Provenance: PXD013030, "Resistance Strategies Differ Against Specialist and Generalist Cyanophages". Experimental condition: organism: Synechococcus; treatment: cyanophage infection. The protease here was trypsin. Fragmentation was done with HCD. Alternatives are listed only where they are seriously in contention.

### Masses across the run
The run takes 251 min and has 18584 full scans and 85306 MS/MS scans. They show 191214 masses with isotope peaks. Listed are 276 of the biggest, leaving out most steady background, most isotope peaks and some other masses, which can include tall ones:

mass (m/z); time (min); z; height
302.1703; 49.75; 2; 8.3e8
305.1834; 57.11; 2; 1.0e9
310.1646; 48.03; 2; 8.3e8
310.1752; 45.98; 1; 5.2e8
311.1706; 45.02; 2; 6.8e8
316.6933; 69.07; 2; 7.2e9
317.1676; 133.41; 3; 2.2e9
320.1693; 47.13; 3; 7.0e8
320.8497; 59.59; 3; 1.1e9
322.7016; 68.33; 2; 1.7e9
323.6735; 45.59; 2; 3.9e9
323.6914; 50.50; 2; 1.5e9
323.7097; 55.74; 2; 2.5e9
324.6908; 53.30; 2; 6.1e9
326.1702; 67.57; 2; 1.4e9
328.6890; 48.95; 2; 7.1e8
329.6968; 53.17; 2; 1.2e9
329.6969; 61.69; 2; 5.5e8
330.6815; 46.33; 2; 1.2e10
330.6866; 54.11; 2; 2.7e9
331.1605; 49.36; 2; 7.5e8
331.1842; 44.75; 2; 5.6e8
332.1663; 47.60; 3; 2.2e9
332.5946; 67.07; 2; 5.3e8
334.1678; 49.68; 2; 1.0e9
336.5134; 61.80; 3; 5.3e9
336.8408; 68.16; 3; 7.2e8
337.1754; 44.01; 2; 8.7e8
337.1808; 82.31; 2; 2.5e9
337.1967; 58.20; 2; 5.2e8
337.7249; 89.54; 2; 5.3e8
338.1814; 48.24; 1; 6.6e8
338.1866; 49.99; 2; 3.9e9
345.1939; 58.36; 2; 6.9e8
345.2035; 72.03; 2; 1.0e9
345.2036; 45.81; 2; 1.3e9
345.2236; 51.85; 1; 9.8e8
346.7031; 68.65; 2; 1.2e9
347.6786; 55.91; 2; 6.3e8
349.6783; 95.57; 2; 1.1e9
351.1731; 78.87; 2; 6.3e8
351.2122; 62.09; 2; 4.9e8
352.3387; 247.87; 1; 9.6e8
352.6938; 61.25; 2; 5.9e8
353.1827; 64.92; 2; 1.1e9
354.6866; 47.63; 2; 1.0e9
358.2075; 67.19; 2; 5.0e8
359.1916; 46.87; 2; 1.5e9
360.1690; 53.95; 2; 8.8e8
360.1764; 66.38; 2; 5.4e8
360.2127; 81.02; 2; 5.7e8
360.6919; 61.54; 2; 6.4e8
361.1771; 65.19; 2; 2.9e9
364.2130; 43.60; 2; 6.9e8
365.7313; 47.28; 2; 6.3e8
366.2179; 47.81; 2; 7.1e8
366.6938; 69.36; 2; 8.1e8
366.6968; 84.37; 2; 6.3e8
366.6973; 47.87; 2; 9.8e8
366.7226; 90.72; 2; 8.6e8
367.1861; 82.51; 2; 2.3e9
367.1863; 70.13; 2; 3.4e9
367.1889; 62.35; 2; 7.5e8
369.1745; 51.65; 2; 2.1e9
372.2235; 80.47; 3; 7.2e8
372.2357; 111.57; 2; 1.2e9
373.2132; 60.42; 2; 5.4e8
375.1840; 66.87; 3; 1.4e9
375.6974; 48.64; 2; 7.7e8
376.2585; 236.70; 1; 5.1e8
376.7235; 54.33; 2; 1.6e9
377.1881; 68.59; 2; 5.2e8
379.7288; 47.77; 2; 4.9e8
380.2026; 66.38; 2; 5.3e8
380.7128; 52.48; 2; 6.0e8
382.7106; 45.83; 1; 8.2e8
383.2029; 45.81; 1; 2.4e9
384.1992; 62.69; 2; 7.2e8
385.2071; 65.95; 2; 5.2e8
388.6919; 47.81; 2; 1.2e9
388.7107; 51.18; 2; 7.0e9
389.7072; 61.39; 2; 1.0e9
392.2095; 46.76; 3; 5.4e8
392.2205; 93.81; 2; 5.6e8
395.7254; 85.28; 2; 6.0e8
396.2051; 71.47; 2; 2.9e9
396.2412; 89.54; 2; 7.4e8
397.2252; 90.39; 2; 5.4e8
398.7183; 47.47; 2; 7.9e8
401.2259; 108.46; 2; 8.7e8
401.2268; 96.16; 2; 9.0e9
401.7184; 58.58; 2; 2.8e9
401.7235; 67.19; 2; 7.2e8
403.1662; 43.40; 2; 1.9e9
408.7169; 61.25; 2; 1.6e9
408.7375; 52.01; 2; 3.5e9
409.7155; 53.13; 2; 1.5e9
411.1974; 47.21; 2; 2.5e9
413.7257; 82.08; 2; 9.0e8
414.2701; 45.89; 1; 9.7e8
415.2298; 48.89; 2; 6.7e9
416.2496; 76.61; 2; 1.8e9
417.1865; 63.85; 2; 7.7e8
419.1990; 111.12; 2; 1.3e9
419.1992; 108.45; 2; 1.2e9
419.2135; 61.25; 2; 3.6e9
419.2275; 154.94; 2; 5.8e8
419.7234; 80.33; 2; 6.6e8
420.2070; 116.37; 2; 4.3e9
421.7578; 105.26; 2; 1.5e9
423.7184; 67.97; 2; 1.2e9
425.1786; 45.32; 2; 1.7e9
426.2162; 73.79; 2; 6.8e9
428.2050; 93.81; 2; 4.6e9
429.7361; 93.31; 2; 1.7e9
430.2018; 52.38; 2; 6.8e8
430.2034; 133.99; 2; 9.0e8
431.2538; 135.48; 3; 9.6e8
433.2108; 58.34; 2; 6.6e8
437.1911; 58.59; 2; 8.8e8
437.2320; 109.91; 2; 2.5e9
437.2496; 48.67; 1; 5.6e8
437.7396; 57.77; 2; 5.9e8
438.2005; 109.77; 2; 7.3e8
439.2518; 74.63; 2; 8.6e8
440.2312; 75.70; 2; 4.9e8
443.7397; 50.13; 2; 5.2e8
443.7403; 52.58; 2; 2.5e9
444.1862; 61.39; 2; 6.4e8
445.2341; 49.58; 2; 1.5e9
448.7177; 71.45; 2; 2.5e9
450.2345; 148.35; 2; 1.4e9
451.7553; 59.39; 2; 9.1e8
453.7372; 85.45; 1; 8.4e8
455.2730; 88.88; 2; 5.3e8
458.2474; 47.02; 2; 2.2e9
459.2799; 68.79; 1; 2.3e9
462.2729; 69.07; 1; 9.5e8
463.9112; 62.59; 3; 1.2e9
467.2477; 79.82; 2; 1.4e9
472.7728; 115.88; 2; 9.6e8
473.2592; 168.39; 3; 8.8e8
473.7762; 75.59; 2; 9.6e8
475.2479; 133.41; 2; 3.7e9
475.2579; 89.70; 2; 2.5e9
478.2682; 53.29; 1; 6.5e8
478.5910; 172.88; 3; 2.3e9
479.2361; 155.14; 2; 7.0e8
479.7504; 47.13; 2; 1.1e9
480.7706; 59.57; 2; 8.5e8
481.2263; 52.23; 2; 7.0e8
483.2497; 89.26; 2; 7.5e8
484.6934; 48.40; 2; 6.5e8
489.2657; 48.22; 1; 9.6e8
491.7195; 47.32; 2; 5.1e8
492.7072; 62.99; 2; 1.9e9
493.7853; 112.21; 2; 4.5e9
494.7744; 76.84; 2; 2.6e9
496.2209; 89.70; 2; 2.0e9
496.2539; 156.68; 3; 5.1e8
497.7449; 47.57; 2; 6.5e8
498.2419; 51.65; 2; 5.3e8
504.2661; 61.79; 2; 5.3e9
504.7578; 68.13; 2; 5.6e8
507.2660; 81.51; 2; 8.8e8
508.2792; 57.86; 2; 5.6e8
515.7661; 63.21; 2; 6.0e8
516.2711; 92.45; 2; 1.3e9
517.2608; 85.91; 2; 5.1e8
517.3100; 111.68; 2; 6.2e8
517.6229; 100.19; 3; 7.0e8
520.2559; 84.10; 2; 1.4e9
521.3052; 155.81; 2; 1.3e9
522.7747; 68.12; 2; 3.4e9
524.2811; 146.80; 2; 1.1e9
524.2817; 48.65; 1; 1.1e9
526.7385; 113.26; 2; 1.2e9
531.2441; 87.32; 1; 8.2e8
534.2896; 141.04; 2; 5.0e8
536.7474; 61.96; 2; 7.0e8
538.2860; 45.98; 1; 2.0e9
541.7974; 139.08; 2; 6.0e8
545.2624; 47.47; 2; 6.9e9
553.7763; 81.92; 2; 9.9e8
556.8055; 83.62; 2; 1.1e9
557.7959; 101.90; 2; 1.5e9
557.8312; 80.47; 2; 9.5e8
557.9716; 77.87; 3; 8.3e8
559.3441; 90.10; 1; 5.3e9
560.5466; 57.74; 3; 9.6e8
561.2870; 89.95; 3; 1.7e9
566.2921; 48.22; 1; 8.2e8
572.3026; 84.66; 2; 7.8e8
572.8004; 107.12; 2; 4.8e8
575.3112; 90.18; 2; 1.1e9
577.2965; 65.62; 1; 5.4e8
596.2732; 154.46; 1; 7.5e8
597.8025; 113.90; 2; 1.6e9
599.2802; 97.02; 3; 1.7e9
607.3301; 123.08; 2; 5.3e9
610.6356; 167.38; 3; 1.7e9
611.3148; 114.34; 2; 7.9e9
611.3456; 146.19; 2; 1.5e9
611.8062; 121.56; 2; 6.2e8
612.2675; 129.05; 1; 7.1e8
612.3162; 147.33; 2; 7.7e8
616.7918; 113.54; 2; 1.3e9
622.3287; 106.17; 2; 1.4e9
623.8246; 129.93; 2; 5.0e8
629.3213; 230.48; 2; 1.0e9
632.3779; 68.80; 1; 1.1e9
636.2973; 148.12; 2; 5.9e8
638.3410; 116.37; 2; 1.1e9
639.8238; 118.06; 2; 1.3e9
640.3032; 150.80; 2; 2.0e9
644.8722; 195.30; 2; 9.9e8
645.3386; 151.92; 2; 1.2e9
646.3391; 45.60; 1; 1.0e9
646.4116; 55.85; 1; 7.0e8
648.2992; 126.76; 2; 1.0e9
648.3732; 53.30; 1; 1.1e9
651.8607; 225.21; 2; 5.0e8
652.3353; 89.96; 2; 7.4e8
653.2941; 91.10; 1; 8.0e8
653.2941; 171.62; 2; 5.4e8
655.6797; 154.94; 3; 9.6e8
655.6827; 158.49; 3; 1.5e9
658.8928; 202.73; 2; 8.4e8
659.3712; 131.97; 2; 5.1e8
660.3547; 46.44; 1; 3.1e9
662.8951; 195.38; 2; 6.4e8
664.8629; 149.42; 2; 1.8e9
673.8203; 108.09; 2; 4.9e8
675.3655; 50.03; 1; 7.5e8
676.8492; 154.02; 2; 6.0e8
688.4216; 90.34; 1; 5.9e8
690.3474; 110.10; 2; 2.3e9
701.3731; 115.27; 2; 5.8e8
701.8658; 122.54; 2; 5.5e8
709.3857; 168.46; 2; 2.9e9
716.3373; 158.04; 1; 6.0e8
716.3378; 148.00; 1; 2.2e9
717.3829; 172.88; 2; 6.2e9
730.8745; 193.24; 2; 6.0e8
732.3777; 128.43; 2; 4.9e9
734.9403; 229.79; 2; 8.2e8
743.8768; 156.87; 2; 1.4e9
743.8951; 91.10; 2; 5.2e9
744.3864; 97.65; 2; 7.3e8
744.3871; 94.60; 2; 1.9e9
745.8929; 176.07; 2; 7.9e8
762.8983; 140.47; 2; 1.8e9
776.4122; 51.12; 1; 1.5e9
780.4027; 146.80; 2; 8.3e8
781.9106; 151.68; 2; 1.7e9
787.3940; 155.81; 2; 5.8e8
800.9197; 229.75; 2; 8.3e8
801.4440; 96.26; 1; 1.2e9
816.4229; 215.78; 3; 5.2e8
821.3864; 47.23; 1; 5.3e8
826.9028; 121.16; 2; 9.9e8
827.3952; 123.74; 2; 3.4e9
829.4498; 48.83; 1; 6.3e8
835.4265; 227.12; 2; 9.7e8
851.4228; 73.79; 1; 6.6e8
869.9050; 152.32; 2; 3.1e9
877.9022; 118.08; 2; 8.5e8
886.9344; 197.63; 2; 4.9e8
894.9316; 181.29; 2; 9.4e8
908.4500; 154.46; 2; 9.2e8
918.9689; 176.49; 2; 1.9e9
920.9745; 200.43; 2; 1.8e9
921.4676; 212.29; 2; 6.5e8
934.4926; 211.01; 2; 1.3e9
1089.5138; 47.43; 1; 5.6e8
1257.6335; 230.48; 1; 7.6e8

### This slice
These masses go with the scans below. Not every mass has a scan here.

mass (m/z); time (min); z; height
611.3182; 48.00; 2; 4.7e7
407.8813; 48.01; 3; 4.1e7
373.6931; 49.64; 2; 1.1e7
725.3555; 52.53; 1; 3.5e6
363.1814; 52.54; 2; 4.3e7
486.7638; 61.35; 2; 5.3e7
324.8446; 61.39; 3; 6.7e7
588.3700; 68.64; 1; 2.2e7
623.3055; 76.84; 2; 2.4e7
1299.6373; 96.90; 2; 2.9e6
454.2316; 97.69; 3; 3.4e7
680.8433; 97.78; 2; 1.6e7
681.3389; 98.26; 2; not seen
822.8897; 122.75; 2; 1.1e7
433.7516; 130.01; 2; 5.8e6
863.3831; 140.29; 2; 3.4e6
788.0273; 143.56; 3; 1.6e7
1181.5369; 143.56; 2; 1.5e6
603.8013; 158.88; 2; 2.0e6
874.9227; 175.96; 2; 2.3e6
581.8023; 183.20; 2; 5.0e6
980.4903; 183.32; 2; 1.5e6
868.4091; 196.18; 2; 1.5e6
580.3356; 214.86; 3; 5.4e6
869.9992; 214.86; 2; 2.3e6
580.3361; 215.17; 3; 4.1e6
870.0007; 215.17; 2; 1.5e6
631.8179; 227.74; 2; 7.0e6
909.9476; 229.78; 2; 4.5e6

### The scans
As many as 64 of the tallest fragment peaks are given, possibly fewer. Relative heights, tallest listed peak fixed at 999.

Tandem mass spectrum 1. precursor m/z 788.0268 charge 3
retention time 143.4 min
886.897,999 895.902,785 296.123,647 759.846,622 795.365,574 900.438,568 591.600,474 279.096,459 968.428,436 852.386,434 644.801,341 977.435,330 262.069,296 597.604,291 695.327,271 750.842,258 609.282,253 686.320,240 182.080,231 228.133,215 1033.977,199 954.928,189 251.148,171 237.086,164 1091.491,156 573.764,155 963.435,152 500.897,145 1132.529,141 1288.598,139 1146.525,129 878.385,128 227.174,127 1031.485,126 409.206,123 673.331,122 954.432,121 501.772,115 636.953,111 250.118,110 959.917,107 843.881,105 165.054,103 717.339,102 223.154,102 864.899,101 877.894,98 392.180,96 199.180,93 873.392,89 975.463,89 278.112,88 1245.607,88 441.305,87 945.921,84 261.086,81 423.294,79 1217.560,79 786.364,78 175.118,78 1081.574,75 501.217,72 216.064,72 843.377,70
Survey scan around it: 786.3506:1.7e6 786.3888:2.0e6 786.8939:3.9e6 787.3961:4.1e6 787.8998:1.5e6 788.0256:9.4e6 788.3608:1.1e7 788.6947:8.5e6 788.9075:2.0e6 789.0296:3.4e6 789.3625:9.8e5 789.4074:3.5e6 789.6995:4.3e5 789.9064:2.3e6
Rank 1: HIQSNHGLSGDAATEANSYINY
ID confidence: very high, 99%
Ions assigned:
y1: 182.080
y2: 296.123
y3: 409.206
b2: 251.148
b6: 717.339
b11: 1146.525
b11^2+: 573.764
b12: 1217.560
b12^2+: 609.282
b13: 1288.598
b13^2+: 644.801
b14^2+: 695.327
b15^2+: 759.846
b16^2+: 795.365
b17^2+: 852.386
b18^2+: 895.902
b19^2+: 977.435
b20^2+: 1033.977
y2-18: 278.112
y2-17: 279.096
y3-17: 392.180
b14-18^2+: 686.320
b15-18^2+: 750.842
b16-18^2+: 786.364
b17-18^2+: 843.377
b18-18^2+: 886.897
b19-18^2+: 968.428
a2: 223.154
internal-IN: 228.133
b17-18^2+ iso1: 843.881

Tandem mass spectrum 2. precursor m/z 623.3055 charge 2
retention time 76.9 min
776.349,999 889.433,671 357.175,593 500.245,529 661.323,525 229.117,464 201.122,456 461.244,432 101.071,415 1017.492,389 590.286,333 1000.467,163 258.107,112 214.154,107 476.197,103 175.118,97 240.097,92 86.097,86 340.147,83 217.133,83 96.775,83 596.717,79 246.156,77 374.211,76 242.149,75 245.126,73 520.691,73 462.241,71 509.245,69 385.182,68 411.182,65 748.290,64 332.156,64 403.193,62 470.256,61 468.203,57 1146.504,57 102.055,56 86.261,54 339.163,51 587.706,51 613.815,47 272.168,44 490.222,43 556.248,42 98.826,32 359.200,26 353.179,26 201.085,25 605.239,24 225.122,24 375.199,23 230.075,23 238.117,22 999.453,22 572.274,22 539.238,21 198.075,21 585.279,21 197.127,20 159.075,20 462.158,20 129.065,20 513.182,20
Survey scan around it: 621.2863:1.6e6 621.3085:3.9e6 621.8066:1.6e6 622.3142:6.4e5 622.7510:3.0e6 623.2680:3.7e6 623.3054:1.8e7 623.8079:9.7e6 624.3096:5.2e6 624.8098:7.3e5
Rank 1: VEQLDAESQAR
ID confidence: very high, 99%
Ions assigned:
y1: 175.118
y2: 246.156
y3: 374.211
y4: 461.244
y5: 590.286
y6: 661.323
y7: 776.349
y8: 889.433
y9: 1017.492
y9^2+: 509.245
b2: 229.117
b3: 357.175
b4: 470.256
y5-18: 572.274
y9-18^2+: 500.245
b3-18: 339.163
b3-17: 340.147
a2: 201.122
internal-AE: 201.085
internal-QL-28: 214.154
internal-EQ-18: 240.097
internal-QL: 242.149
internal-EQ: 258.107
imm(L/I): 86.097
imm(Q): 101.071
imm(E): 102.055

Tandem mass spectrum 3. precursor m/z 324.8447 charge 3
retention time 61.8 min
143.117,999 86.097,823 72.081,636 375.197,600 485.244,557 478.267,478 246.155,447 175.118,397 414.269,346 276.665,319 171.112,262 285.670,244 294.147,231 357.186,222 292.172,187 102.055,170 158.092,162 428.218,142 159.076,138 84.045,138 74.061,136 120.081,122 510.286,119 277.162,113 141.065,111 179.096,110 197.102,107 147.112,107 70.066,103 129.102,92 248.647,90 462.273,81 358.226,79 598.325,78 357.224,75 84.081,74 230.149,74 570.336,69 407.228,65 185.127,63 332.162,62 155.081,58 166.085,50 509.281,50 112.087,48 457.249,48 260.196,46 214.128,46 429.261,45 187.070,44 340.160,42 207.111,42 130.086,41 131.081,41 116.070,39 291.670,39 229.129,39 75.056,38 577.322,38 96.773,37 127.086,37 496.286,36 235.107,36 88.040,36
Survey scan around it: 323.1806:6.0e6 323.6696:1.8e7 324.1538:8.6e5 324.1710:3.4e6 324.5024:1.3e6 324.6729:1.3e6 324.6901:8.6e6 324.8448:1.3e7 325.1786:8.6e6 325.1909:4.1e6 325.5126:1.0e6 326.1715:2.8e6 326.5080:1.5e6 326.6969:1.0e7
Rank 1: GRVDGLEAR
ID confidence: very high, 99%
Ions assigned:
y1: 175.118
y2: 246.155
y3: 375.197
b2: 214.128
b5: 485.244
b6: 598.325
y1-17: 158.092
y2-17: 229.129
y3-18: 357.186
y3-18^2+: 179.096
b2-17: 197.102
a5: 457.249
a6: 570.336
internal-GL-28: 143.117
internal-GL: 171.112
imm(V): 72.081
imm(E-18): 84.045
imm(L/I): 86.097
imm(D): 88.040
imm(E): 102.055
imm(R-17): 112.087

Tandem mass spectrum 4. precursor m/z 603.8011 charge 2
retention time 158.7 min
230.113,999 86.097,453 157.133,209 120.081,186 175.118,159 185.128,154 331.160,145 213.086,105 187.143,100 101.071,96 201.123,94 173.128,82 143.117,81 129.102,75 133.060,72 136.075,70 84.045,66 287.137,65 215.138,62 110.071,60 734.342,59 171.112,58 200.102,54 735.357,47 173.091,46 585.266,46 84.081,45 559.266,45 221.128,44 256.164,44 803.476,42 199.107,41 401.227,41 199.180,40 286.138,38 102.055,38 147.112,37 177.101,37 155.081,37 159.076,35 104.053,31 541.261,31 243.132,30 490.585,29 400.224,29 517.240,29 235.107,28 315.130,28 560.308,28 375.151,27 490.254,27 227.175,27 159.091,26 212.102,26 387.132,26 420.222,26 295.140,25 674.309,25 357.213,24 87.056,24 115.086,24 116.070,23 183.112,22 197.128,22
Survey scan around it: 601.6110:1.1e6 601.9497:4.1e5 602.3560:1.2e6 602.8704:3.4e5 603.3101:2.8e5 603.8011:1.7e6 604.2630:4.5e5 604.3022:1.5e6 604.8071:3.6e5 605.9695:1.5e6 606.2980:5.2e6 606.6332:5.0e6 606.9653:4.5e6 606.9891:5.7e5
Rank 1: AIATSDLGFTPN
ID confidence: very high, 99%
Ions assigned:
y1: 133.060
y2: 230.113
y3: 331.160
b2: 185.128
b3: 256.164
b4: 357.213
b6: 559.266
y2-18: 212.102
y2-17: 213.086
y5-18: 517.240
b6-18: 541.261
a2: 157.133
internal-LG-28: 143.117
internal-AT-18: 155.081
internal-LG: 171.112
internal-AT: 173.091
internal-TP: 199.107
internal-DLG: 286.138
internal-ATSD: 375.151
imm(L/I): 86.097
imm(N): 87.056
imm(F): 120.081

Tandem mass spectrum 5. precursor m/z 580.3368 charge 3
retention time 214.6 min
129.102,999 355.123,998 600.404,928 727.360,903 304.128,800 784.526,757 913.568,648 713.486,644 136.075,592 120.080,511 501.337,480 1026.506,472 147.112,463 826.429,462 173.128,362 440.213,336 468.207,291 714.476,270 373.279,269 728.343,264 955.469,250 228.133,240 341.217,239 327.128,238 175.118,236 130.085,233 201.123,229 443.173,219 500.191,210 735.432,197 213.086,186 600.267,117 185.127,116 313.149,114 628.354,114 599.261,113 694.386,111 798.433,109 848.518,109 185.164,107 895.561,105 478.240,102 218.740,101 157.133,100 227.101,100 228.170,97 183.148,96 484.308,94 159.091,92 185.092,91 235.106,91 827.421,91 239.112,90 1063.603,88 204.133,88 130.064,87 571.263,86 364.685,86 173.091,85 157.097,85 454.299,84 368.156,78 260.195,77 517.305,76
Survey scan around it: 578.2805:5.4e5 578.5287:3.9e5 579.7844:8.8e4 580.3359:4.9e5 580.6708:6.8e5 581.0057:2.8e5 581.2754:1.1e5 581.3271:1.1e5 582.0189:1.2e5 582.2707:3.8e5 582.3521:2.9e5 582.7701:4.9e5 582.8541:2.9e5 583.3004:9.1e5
Rank 1: KVPESEGVEALVQLIK
ID confidence: very high, 99%
Ions assigned:
y1: 147.112
y2: 260.195
y3: 373.279
y4: 501.337
y5: 600.404
y6: 713.486
y7: 784.526
y8: 913.568
b2: 228.170
b7: 727.360
b8: 826.429
b9: 955.469
b9^2+: 478.240
b10: 1026.506
y1-18: 129.102
y1-17: 130.085
y4-17: 484.308
y8-18: 895.561
a8: 798.433
internal-GV: 157.097
internal-AL-28: 157.133
internal-AL: 185.127
internal-PE: 227.101
internal-VQ: 228.133
internal-LVQ: 341.217
internal-PESE: 443.173
internal-LVQL: 454.299
internal-PESEGV: 599.261

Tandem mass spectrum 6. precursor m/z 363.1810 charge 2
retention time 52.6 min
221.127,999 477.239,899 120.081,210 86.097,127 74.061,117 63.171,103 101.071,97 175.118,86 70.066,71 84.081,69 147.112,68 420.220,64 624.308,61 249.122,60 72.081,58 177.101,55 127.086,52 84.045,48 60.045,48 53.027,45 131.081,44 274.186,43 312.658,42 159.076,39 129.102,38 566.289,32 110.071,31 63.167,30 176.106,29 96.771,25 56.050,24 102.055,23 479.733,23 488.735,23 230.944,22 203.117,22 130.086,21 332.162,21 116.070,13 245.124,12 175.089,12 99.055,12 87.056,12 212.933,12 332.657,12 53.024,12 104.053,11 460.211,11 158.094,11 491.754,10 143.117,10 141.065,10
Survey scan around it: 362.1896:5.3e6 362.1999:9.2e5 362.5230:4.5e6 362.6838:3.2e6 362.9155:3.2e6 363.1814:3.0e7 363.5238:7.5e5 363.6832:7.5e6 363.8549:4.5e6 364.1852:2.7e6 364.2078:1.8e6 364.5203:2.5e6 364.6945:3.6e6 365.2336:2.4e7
Rank 1: TFGGTSR
ID confidence: high, 95%
Ions assigned:
y1: 175.118
y4: 420.220
y5: 477.239
y6: 624.308
y6^2+: 312.658
b2: 249.122
y1-17: 158.094
y2-17: 245.124
y5-17: 460.211
a1: 74.061
a2: 221.127
internal-GT-28: 131.081
internal-GT-18: 141.065
internal-GT: 159.076
imm(S): 60.045
imm(F): 120.081

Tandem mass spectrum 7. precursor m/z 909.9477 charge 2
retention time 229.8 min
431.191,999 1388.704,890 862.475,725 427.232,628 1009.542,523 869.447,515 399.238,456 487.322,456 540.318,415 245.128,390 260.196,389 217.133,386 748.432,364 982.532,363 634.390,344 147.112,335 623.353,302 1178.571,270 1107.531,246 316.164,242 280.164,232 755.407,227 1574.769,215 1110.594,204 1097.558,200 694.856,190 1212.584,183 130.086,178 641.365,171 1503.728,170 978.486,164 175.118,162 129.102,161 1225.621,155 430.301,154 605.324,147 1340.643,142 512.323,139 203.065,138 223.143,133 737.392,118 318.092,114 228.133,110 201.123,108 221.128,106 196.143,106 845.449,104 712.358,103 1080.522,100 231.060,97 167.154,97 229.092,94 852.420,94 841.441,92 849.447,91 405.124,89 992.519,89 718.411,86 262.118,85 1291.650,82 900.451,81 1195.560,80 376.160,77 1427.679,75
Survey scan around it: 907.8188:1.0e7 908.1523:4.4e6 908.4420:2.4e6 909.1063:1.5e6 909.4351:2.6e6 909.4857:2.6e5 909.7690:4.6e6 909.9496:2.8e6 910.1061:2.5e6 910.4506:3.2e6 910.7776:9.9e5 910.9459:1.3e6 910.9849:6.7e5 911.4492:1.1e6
Rank 1: PFADPLAEEMLSTLER
ID confidence: very high, 99%
Ions assigned:
y1: 175.118
y5: 605.324
y6: 718.411
y7: 849.447
y8: 978.486
y9: 1107.531
y10: 1178.571
y11: 1291.650
y12: 1388.704
y12^2+: 694.856
y13: 1503.728
y14: 1574.769
b2: 245.128
b3: 316.164
b4: 431.191
b7: 712.358
y3-18: 399.238
y15-18^2+: 852.420
a2: 217.133

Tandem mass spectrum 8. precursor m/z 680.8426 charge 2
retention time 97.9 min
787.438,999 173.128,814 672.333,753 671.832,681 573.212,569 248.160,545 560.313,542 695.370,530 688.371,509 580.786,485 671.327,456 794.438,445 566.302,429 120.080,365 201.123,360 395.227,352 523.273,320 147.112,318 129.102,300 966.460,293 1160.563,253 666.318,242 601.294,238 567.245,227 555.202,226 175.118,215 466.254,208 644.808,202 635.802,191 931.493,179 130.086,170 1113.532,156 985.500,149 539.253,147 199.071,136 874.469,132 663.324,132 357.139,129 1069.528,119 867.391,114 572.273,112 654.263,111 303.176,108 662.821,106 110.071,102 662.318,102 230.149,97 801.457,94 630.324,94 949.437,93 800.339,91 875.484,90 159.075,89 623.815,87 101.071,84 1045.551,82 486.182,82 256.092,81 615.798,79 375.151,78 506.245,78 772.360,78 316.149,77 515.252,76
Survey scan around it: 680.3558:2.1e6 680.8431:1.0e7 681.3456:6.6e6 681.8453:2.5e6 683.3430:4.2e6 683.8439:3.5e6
Rank 1: TVDNHVSNVFTK
ID confidence: very high, 99%
Ions assigned:
y1: 147.112
y2: 248.160
y3: 395.227
y6: 695.370
y7: 794.438
y8: 931.493
y8^2+: 466.254
y9^2+: 523.273
y10: 1160.563
y10^2+: 580.786
y11^2+: 630.324
b2: 201.123
b3: 316.149
b5: 567.245
b6: 666.318
b8: 867.391
b9: 966.460
b10: 1113.532
y1-18: 129.102
y1-17: 130.086
y2-18: 230.149
y10-17^2+: 572.273
b9-17: 949.437
a2: 173.128
a5: 539.253
parent-18^2+: 671.832
parent-17^2+: 672.333
imm(H): 110.071
imm(F): 120.080

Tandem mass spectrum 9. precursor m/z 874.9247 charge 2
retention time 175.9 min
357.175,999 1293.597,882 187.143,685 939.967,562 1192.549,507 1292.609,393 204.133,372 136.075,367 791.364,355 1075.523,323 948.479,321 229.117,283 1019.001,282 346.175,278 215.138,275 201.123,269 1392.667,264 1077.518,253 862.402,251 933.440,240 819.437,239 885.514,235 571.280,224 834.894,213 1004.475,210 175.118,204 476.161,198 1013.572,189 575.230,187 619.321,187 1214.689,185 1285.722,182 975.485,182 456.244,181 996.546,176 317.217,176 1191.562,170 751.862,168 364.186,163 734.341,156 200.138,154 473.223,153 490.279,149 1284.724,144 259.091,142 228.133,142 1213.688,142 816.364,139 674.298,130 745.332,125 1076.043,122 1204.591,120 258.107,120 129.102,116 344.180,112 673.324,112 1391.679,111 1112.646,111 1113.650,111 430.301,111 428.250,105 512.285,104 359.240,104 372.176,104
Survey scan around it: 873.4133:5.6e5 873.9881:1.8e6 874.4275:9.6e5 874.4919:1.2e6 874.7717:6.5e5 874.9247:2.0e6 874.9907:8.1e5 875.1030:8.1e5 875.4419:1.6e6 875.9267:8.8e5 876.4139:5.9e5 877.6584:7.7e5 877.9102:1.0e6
Rank 1: VEQVTNDE[+57.0215]SIAM[+15.9949]ALR
ID confidence: very low, 20%
Runners-up: VEQVTND[+57.0215]ESIAM[+15.9949]ALR (very low, 15%)
Ions assigned (first sequence):
y1: 175.118
y3: 359.240
y10: 1192.549
y11: 1293.597
y12: 1392.667
b2: 229.117
b3: 357.175
b4: 456.244
y13-18^2+: 751.862
a2: 201.123
a4: 428.250

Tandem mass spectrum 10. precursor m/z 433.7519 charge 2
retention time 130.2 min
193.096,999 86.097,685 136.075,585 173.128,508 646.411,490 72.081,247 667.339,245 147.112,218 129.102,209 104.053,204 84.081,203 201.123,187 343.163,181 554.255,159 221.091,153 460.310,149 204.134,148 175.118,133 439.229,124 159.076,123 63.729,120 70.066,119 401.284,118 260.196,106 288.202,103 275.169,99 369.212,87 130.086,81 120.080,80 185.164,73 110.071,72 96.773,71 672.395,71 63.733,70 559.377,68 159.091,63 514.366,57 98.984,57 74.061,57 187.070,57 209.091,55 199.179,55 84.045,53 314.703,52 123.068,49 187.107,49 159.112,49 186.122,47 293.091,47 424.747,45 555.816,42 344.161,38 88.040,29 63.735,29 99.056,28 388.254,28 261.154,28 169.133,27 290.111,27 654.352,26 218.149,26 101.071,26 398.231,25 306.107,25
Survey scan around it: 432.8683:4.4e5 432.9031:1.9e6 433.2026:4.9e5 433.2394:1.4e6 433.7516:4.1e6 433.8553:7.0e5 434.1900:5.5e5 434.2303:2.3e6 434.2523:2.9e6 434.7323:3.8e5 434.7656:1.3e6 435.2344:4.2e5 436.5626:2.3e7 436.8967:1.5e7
Rank 1: GYSVSILK
ID confidence: very high, 98%
Ions assigned:
y1: 147.112
y2: 260.196
y4: 460.310
y5: 559.377
y6: 646.411
b2: 221.091
y1-18: 129.102
y1-17: 130.086
y6-18^2+: 314.703
b3-18: 290.111
a2: 193.096
parent-18^2+: 424.747
internal-SV-28: 159.112
internal-SI-28: 173.128
internal-SV: 187.107
internal-SI: 201.123
imm(V): 72.081
imm(K-17): 84.081
imm(L/I): 86.097
imm(Y): 136.075

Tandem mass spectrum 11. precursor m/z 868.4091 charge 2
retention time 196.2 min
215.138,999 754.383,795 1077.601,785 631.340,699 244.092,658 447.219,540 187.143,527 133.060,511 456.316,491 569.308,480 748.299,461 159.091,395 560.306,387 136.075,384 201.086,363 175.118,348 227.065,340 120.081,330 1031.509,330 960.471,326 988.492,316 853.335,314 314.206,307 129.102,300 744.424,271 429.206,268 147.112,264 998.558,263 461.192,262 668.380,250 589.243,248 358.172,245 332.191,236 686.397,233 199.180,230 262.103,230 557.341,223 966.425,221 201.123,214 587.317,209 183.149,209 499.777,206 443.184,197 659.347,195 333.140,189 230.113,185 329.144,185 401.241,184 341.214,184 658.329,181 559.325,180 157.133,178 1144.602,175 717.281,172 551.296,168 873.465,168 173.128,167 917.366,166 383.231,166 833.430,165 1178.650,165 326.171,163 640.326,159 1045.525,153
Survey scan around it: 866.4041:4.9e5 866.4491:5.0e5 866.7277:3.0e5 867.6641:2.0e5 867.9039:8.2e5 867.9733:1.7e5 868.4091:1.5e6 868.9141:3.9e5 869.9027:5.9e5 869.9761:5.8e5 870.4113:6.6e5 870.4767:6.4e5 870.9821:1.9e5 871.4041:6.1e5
Rank 1: TLVSWVC[+57.0215]AQTQQAEN picked at isotope +1
ID confidence: very high, 99%
Ions assigned:
y1: 133.060
y2: 262.103
y3: 333.140
y4: 461.192
b2: 215.138
b3: 314.206
b4: 401.241
b5: 587.317
y2-18: 244.092
y4-18: 443.184
b4-18: 383.231
b5-18: 569.308
b6-18: 668.380
a2: 187.143
a5: 559.325
internal-QAE: 329.144
internal-QTQ: 358.172
internal-AQTQ: 429.206
imm(W): 159.091

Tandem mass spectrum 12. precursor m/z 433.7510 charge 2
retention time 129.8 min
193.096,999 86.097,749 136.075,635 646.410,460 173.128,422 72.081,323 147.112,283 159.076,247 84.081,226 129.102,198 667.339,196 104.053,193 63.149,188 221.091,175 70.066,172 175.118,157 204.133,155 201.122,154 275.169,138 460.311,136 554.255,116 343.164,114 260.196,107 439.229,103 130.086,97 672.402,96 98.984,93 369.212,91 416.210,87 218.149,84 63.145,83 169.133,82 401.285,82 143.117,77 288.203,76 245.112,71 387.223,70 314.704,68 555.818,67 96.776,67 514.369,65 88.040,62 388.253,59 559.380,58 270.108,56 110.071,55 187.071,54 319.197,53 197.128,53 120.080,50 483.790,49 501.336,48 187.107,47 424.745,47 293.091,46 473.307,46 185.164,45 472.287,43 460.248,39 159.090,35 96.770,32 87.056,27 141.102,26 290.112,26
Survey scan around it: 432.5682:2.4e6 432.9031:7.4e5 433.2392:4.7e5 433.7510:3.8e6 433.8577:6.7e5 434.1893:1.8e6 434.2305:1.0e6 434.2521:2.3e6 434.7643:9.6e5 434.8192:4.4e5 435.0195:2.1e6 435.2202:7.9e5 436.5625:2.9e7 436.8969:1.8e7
The same precursor as scan 10 and at about the same time. Recurring here: scan 10's b2, y1, y2, y4, y5 and y6.
Rank 1: GYSVSILK
ID confidence: very high, 99%
Ions assigned:
y1: 147.112
y2: 260.196
y4: 460.311
y5: 559.380
y6: 646.410
b2: 221.091
y1-18: 129.102
y1-17: 130.086
y6-18^2+: 314.704
b3-18: 290.112
a2: 193.096
parent-18^2+: 424.745
internal-SI-28: 173.128
internal-SV: 187.107
internal-SI: 201.122
internal-SVSI: 387.223
imm(V): 72.081
imm(K-17): 84.081
imm(L/I): 86.097
imm(Y): 136.075

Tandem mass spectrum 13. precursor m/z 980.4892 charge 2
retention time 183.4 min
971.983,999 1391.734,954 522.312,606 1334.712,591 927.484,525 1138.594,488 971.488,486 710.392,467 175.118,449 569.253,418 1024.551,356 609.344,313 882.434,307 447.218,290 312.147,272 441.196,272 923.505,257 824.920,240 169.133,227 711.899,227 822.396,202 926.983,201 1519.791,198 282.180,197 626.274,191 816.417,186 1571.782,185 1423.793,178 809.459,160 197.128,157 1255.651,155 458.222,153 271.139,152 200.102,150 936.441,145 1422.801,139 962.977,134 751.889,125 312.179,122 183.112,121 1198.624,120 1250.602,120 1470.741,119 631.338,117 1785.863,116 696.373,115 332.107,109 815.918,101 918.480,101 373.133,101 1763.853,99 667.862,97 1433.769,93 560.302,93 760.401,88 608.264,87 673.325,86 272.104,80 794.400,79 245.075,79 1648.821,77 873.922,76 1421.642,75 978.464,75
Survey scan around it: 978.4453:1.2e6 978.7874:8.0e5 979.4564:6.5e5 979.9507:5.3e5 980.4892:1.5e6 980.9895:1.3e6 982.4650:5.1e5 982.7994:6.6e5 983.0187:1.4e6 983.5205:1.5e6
Rank 1: PVDEQGPVNTNVTSPIHR
ID confidence: high, 90%
Ions assigned:
y1: 175.118
y2: 312.179
y4: 522.312
y5: 609.344
y6: 710.392
y7: 809.459
y8: 923.505
y9: 1024.551
y10: 1138.594
y12: 1334.712
y12^2+: 667.862
y13: 1391.734
y13^2+: 696.373
y14: 1519.791
y14^2+: 760.401
y15^2+: 824.920
y16: 1763.853
y16^2+: 882.434
b2: 197.128
b4: 441.196
b5: 569.253
b6: 626.274
b8: 822.396
b9: 936.441
b12: 1250.602
b16: 1648.821
b17: 1785.863
y14-17^2+: 751.889
y15-18^2+: 815.918
y16-17^2+: 873.922
b6-18: 608.264
b14-17: 1421.642
a2: 169.133
a8: 794.400
parent-18^2+: 971.488
parent-17^2+: 971.983
internal-DE: 245.075
internal-DEQ: 373.133
y15-18^2+ iso1: 816.417

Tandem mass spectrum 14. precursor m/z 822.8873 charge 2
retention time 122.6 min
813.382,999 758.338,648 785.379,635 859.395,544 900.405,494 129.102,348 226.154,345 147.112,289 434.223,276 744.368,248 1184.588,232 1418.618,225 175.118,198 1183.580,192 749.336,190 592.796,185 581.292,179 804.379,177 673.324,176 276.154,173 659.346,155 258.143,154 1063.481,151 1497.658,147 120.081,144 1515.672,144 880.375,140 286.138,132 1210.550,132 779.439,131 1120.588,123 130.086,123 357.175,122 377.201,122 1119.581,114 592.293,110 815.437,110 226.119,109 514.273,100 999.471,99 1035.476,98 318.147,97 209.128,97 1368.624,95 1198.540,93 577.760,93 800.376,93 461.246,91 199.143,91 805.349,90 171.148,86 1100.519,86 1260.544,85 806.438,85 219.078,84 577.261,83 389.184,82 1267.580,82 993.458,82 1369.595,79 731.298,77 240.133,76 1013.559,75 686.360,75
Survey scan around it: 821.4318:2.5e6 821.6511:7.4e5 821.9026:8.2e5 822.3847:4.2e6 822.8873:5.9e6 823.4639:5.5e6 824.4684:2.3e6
Rank 1: no reliable match

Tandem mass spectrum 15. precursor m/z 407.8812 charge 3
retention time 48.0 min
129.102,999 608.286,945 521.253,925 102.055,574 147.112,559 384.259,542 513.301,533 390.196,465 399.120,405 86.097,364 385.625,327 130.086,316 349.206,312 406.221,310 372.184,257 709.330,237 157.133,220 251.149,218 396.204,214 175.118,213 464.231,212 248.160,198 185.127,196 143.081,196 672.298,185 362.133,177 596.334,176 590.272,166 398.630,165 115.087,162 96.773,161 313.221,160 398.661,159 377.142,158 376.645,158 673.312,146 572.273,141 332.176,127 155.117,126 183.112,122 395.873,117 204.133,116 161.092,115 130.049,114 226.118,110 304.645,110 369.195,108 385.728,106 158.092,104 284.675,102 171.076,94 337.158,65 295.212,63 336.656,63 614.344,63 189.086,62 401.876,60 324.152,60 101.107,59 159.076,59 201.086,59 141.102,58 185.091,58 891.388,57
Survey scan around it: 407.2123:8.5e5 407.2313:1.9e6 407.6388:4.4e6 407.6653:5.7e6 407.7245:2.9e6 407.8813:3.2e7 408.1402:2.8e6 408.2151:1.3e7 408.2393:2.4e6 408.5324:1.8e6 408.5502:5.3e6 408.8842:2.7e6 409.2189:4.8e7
Rank 1: KALAETSGDTTK
ID confidence: very high, 99%
Ions assigned:
y1: 147.112
y2: 248.160
y3: 349.206
y4: 464.231
y5: 521.253
y6: 608.286
y6^2+: 304.645
y7: 709.330
b3: 313.221
b4: 384.259
b5: 513.301
b6: 614.344
y1-18: 129.102
y1-17: 130.086
y3-17: 332.176
y6-18: 590.272
y9-18: 891.388
b2-17: 183.112
b3-18: 295.212
b6-18: 596.334
a1: 101.107
parent-18^3+: 401.876
internal-AL-28: 157.133
internal-TS-28: 161.092
internal-TS-18: 171.076
internal-AL: 185.127
internal-TS: 189.086
internal-AE: 201.086
imm(L/I): 86.097
imm(E): 102.055

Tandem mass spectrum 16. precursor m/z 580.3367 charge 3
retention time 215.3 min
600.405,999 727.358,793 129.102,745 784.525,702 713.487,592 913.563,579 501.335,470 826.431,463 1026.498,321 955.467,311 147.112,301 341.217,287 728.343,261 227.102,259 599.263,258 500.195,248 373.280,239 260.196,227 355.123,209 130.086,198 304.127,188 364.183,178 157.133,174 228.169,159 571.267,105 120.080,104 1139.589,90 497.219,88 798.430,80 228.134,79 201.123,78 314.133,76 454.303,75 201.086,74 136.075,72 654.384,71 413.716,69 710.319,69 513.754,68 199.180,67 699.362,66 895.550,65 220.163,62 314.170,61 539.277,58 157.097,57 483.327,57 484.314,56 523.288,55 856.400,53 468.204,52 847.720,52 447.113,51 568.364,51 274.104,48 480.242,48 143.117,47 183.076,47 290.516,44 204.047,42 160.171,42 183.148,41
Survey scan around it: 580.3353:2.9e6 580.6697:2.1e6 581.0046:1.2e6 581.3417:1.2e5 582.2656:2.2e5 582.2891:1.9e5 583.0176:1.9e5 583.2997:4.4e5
The same precursor as scan 5. Shared peaks include scan 5's y1, y2, y3, y4, y5, y6, y7 and y8.
Rank 1: KVPESEGVEALVQLIK
ID confidence: very high, 99%
Ions assigned:
y1: 147.112
y2: 260.196
y3: 373.280
y4: 501.335
y5: 600.405
y6: 713.487
y7: 784.525
y8: 913.563
b2: 228.169
b7: 727.358
b7^2+: 364.183
b8: 826.431
b8^2+: 413.716
b9: 955.467
b10: 1026.498
b10^2+: 513.754
b11: 1139.589
y1-18: 129.102
y1-17: 130.086
y4-18: 483.327
y4-17: 484.314
y8-18: 895.550
b5-18: 523.288
a7: 699.362
a8: 798.430
internal-GV: 157.097
internal-EA-18: 183.076
internal-EA: 201.086
internal-PE: 227.102
internal-VQ: 228.134
internal-SEG: 274.104
internal-PES: 314.133
internal-EAL: 314.170
internal-LVQ: 341.217
internal-LVQL: 454.303
internal-PESEG: 500.195
internal-PESEGV: 599.263

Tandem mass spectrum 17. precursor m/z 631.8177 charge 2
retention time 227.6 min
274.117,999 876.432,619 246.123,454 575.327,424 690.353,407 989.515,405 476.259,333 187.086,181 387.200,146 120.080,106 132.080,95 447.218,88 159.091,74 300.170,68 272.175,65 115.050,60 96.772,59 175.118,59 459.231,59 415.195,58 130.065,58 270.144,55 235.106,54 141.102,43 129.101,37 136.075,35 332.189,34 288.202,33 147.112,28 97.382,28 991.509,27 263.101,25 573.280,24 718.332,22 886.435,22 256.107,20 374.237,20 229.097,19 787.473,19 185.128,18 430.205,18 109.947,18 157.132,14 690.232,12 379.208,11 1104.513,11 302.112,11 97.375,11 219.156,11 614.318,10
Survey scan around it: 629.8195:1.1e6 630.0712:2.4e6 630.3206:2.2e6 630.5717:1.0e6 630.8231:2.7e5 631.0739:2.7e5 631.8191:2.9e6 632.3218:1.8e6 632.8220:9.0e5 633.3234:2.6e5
Rank 1: SWLWDVPGFR
ID confidence: very high, 99%
Ions assigned:
y1: 175.118
y3: 379.208
y4: 476.259
y5: 575.327
y6: 690.353
y7: 876.432
y8: 989.515
b2: 274.117
b3: 387.200
b4: 573.280
y4-17: 459.231
y7-17^2+: 430.205
b2-18: 256.107
a2: 246.123
internal-WL-28: 272.175
internal-WL: 300.170
internal-WD: 302.112
internal-LWD: 415.195
imm(F): 120.080
imm(W): 159.091

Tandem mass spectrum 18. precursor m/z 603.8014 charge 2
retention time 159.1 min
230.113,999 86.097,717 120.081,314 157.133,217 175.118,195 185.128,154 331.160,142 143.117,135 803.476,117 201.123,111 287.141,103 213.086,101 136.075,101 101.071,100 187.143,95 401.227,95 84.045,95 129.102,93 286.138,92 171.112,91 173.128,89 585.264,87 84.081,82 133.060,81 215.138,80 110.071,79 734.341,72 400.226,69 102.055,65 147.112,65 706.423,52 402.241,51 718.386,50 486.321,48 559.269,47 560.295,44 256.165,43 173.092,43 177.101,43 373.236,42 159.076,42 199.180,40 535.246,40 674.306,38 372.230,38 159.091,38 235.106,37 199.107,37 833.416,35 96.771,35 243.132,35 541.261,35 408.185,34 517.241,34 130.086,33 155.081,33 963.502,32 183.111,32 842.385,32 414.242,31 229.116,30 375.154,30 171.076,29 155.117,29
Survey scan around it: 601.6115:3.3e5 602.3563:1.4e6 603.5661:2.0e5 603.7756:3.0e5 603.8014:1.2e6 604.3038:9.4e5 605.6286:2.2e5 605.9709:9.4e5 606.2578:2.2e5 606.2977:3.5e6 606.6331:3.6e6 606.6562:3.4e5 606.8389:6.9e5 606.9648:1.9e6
The same precursor as scan 4 and at about the same time. Shared peaks include that scan's b2, b3, b6, y1, y2 and y3.
Rank 1: AIATSDLGFTPN
ID confidence: very high, 99%
Ions assigned:
y1: 133.060
y2: 230.113
y3: 331.160
y5: 535.246
b2: 185.128
b3: 256.165
b6: 559.269
y2-17: 213.086
y5-18: 517.241
b6-18: 541.261
a2: 157.133
internal-LG-28: 143.117
internal-AT-18: 155.081
internal-LG: 171.112
internal-AT: 173.092
internal-TP: 199.107
internal-DL-28: 201.123
internal-DL: 229.116
internal-DLG: 286.138
imm(L/I): 86.097
imm(F): 120.081

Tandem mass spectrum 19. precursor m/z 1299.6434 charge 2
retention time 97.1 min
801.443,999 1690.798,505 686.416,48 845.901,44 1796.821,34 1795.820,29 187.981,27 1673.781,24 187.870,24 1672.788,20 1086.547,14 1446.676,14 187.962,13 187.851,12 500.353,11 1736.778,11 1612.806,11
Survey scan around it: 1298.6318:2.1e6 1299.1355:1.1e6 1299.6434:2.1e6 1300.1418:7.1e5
Rank 1: unidentified

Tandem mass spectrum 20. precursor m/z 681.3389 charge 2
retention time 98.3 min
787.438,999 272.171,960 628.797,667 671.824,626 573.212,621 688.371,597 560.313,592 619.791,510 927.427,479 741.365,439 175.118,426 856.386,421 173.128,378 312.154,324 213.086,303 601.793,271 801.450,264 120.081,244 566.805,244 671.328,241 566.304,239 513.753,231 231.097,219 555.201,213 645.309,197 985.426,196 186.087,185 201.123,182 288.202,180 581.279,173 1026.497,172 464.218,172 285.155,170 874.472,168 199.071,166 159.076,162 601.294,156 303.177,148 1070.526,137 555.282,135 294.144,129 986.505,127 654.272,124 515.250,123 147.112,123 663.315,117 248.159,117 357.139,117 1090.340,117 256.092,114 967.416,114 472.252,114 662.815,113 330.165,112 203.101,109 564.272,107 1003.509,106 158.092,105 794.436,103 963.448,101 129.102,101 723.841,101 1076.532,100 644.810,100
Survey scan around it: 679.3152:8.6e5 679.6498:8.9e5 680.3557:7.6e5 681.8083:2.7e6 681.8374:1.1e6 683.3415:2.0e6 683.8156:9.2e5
Rank 1: TVDN[+0.9840]HVSNVFTK
ID confidence: very low, 20%
Runners-up: ETQRLDMEAIR (very low, 15%)
Ions assigned (first sequence):
y1: 147.112
y2: 248.159
y7: 794.436
y10^2+: 581.279
b2: 201.123
y1-18: 129.102
y9-17^2+: 515.250
a2: 173.128
imm(F): 120.081

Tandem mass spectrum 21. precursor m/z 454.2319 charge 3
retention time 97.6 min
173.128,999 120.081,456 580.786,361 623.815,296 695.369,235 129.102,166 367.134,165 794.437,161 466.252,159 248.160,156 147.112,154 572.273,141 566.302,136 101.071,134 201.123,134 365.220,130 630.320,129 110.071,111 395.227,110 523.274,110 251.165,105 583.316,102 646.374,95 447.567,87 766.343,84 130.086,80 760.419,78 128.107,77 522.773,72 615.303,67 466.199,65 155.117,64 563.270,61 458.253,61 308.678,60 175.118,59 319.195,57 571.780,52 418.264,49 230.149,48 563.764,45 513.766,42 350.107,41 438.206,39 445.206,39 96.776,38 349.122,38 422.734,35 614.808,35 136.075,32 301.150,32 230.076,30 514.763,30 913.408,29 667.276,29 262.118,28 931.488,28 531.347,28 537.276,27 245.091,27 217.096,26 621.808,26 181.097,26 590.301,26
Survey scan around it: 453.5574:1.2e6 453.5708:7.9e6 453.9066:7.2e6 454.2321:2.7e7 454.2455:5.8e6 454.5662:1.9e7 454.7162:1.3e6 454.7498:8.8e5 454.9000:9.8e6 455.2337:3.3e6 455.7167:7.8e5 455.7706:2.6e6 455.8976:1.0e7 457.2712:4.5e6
The same neutral mass as scan 8, at another charge and at about the same time. The peaks in common include that scan's y3, y6, y7, y8, y8^2+, y9^2+, y10^2+ and y11^2+.
Rank 1: TVDNHVSNVFTK
ID confidence: very high, 99%
Ions assigned:
y1: 147.112
y2: 248.160
y3: 395.227
y6: 695.369
y7: 794.437
y8: 931.488
y8^2+: 466.252
y9^2+: 523.274
y10^2+: 580.786
y11^2+: 630.320
b2: 201.123
y1-18: 129.102
y1-17: 130.086
y2-18: 230.149
y9-17^2+: 514.763
y10-18^2+: 571.780
y10-17^2+: 572.273
y11-17^2+: 621.808
a2: 173.128
internal-DN: 230.076
internal-VSN: 301.150
internal-DNH: 367.134
internal-NHVS: 438.206
internal-VDNH: 466.199
imm(H): 110.071
imm(F): 120.081

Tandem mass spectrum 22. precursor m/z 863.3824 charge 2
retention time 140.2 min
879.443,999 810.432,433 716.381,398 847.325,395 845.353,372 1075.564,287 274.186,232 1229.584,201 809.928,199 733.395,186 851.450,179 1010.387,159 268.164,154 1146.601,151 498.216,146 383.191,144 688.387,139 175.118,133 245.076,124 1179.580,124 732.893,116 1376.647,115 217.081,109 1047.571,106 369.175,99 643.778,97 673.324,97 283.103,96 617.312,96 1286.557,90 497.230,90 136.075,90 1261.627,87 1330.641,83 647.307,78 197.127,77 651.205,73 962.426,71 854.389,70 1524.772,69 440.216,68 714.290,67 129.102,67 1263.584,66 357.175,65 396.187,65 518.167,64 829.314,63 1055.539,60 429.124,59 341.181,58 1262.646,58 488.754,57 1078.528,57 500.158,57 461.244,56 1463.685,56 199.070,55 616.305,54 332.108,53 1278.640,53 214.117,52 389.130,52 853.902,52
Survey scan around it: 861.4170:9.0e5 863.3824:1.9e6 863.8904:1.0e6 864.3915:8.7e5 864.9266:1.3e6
Rank 1: GRAQGFVYPVADDSED
ID confidence: high, 90%
Ions assigned:
y6: 651.205
y8: 847.325
y9: 1010.387
b6: 617.312
b7: 716.381
b8: 879.443
b9^2+: 488.754
b10: 1075.564
b11: 1146.601
b12: 1261.627
b13: 1376.647
b14: 1463.685
y2-18: 245.076
y3-18: 332.108
y8-18: 829.314
a7: 688.387
a8: 851.450
a10: 1047.571
internal-PVA: 268.164
internal-PVAD: 383.191
internal-ADDS: 389.130
internal-PVADD: 498.216
imm(Y): 136.075

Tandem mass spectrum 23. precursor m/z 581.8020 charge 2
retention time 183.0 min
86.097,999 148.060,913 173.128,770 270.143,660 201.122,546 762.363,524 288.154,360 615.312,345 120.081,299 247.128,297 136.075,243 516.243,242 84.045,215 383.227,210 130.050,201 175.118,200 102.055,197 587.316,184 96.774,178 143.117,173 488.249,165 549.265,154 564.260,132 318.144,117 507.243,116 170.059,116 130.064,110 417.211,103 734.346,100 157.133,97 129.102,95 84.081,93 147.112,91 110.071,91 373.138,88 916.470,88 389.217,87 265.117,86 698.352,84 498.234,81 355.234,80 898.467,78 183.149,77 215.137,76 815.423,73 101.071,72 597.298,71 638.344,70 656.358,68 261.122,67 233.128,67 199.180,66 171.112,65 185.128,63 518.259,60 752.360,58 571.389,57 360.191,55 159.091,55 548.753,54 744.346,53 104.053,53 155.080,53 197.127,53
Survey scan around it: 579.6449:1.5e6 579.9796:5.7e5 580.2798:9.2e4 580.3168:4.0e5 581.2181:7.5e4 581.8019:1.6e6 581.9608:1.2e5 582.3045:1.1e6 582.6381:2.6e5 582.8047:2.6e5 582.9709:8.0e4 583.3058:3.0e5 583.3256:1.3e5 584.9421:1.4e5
Rank 1: SLSLPTGPYVE
ID confidence: very high, 99%
Ions assigned:
y1: 148.060
y2: 247.128
y4: 507.243
y5: 564.260
y7: 762.363
b2: 201.122
b3: 288.154
b7: 656.358
b9: 916.470
y1-18: 130.050
y7-18: 744.346
b3-18: 270.143
b4-18: 383.227
b7-18: 638.344
b9-18: 898.467
a2: 173.128
internal-GP: 155.080
internal-PY-28: 233.128
internal-PY: 261.122
internal-GPY: 318.144
internal-PYV: 360.191
internal-GPYV: 417.211
internal-PTGPY: 516.243
internal-PTGPYV: 615.312
imm(E-18): 84.045
imm(L/I): 86.097
imm(E): 102.055
imm(Y): 136.075

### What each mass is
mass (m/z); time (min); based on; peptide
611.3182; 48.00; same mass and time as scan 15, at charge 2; KALAETSGDTTK
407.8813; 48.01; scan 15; KALAETSGDTTK
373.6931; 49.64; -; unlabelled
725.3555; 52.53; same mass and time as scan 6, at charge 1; TFGGTSR
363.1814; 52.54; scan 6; TFGGTSR
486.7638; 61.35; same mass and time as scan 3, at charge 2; GRVDGLEAR
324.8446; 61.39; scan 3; GRVDGLEAR
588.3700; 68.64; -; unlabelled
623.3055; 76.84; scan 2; VEQLDAESQAR
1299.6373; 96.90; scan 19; unlabelled
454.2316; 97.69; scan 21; TVDNHVSNVFTK
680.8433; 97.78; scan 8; TVDNHVSNVFTK
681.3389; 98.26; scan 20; TVDN[+0.9840]HVSNVFTK (only a guess)
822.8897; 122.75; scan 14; unlabelled
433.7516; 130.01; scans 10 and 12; GYSVSILK
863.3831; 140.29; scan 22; GRAQGFVYPVADDSED
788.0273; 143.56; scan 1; HIQSNHGLSGDAATEANSYINY
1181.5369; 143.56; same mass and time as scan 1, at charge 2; HIQSNHGLSGDAATEANSYINY
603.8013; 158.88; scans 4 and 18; AIATSDLGFTPN
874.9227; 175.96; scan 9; VEQVTNDE[+57.0215]SIAM[+15.9949]ALR (only a guess)
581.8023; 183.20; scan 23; SLSLPTGPYVE
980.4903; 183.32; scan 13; PVDEQGPVNTNVTSPIHR
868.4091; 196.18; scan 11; TLVSWVC[+57.0215]AQTQQAEN picked at isotope +1
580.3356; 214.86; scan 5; KVPESEGVEALVQLIK
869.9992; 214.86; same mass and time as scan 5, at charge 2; KVPESEGVEALVQLIK
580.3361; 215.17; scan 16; KVPESEGVEALVQLIK
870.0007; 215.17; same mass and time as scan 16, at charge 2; KVPESEGVEALVQLIK
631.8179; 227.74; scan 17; SWLWDVPGFR
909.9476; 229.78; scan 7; PFADPLAEEMLSTLER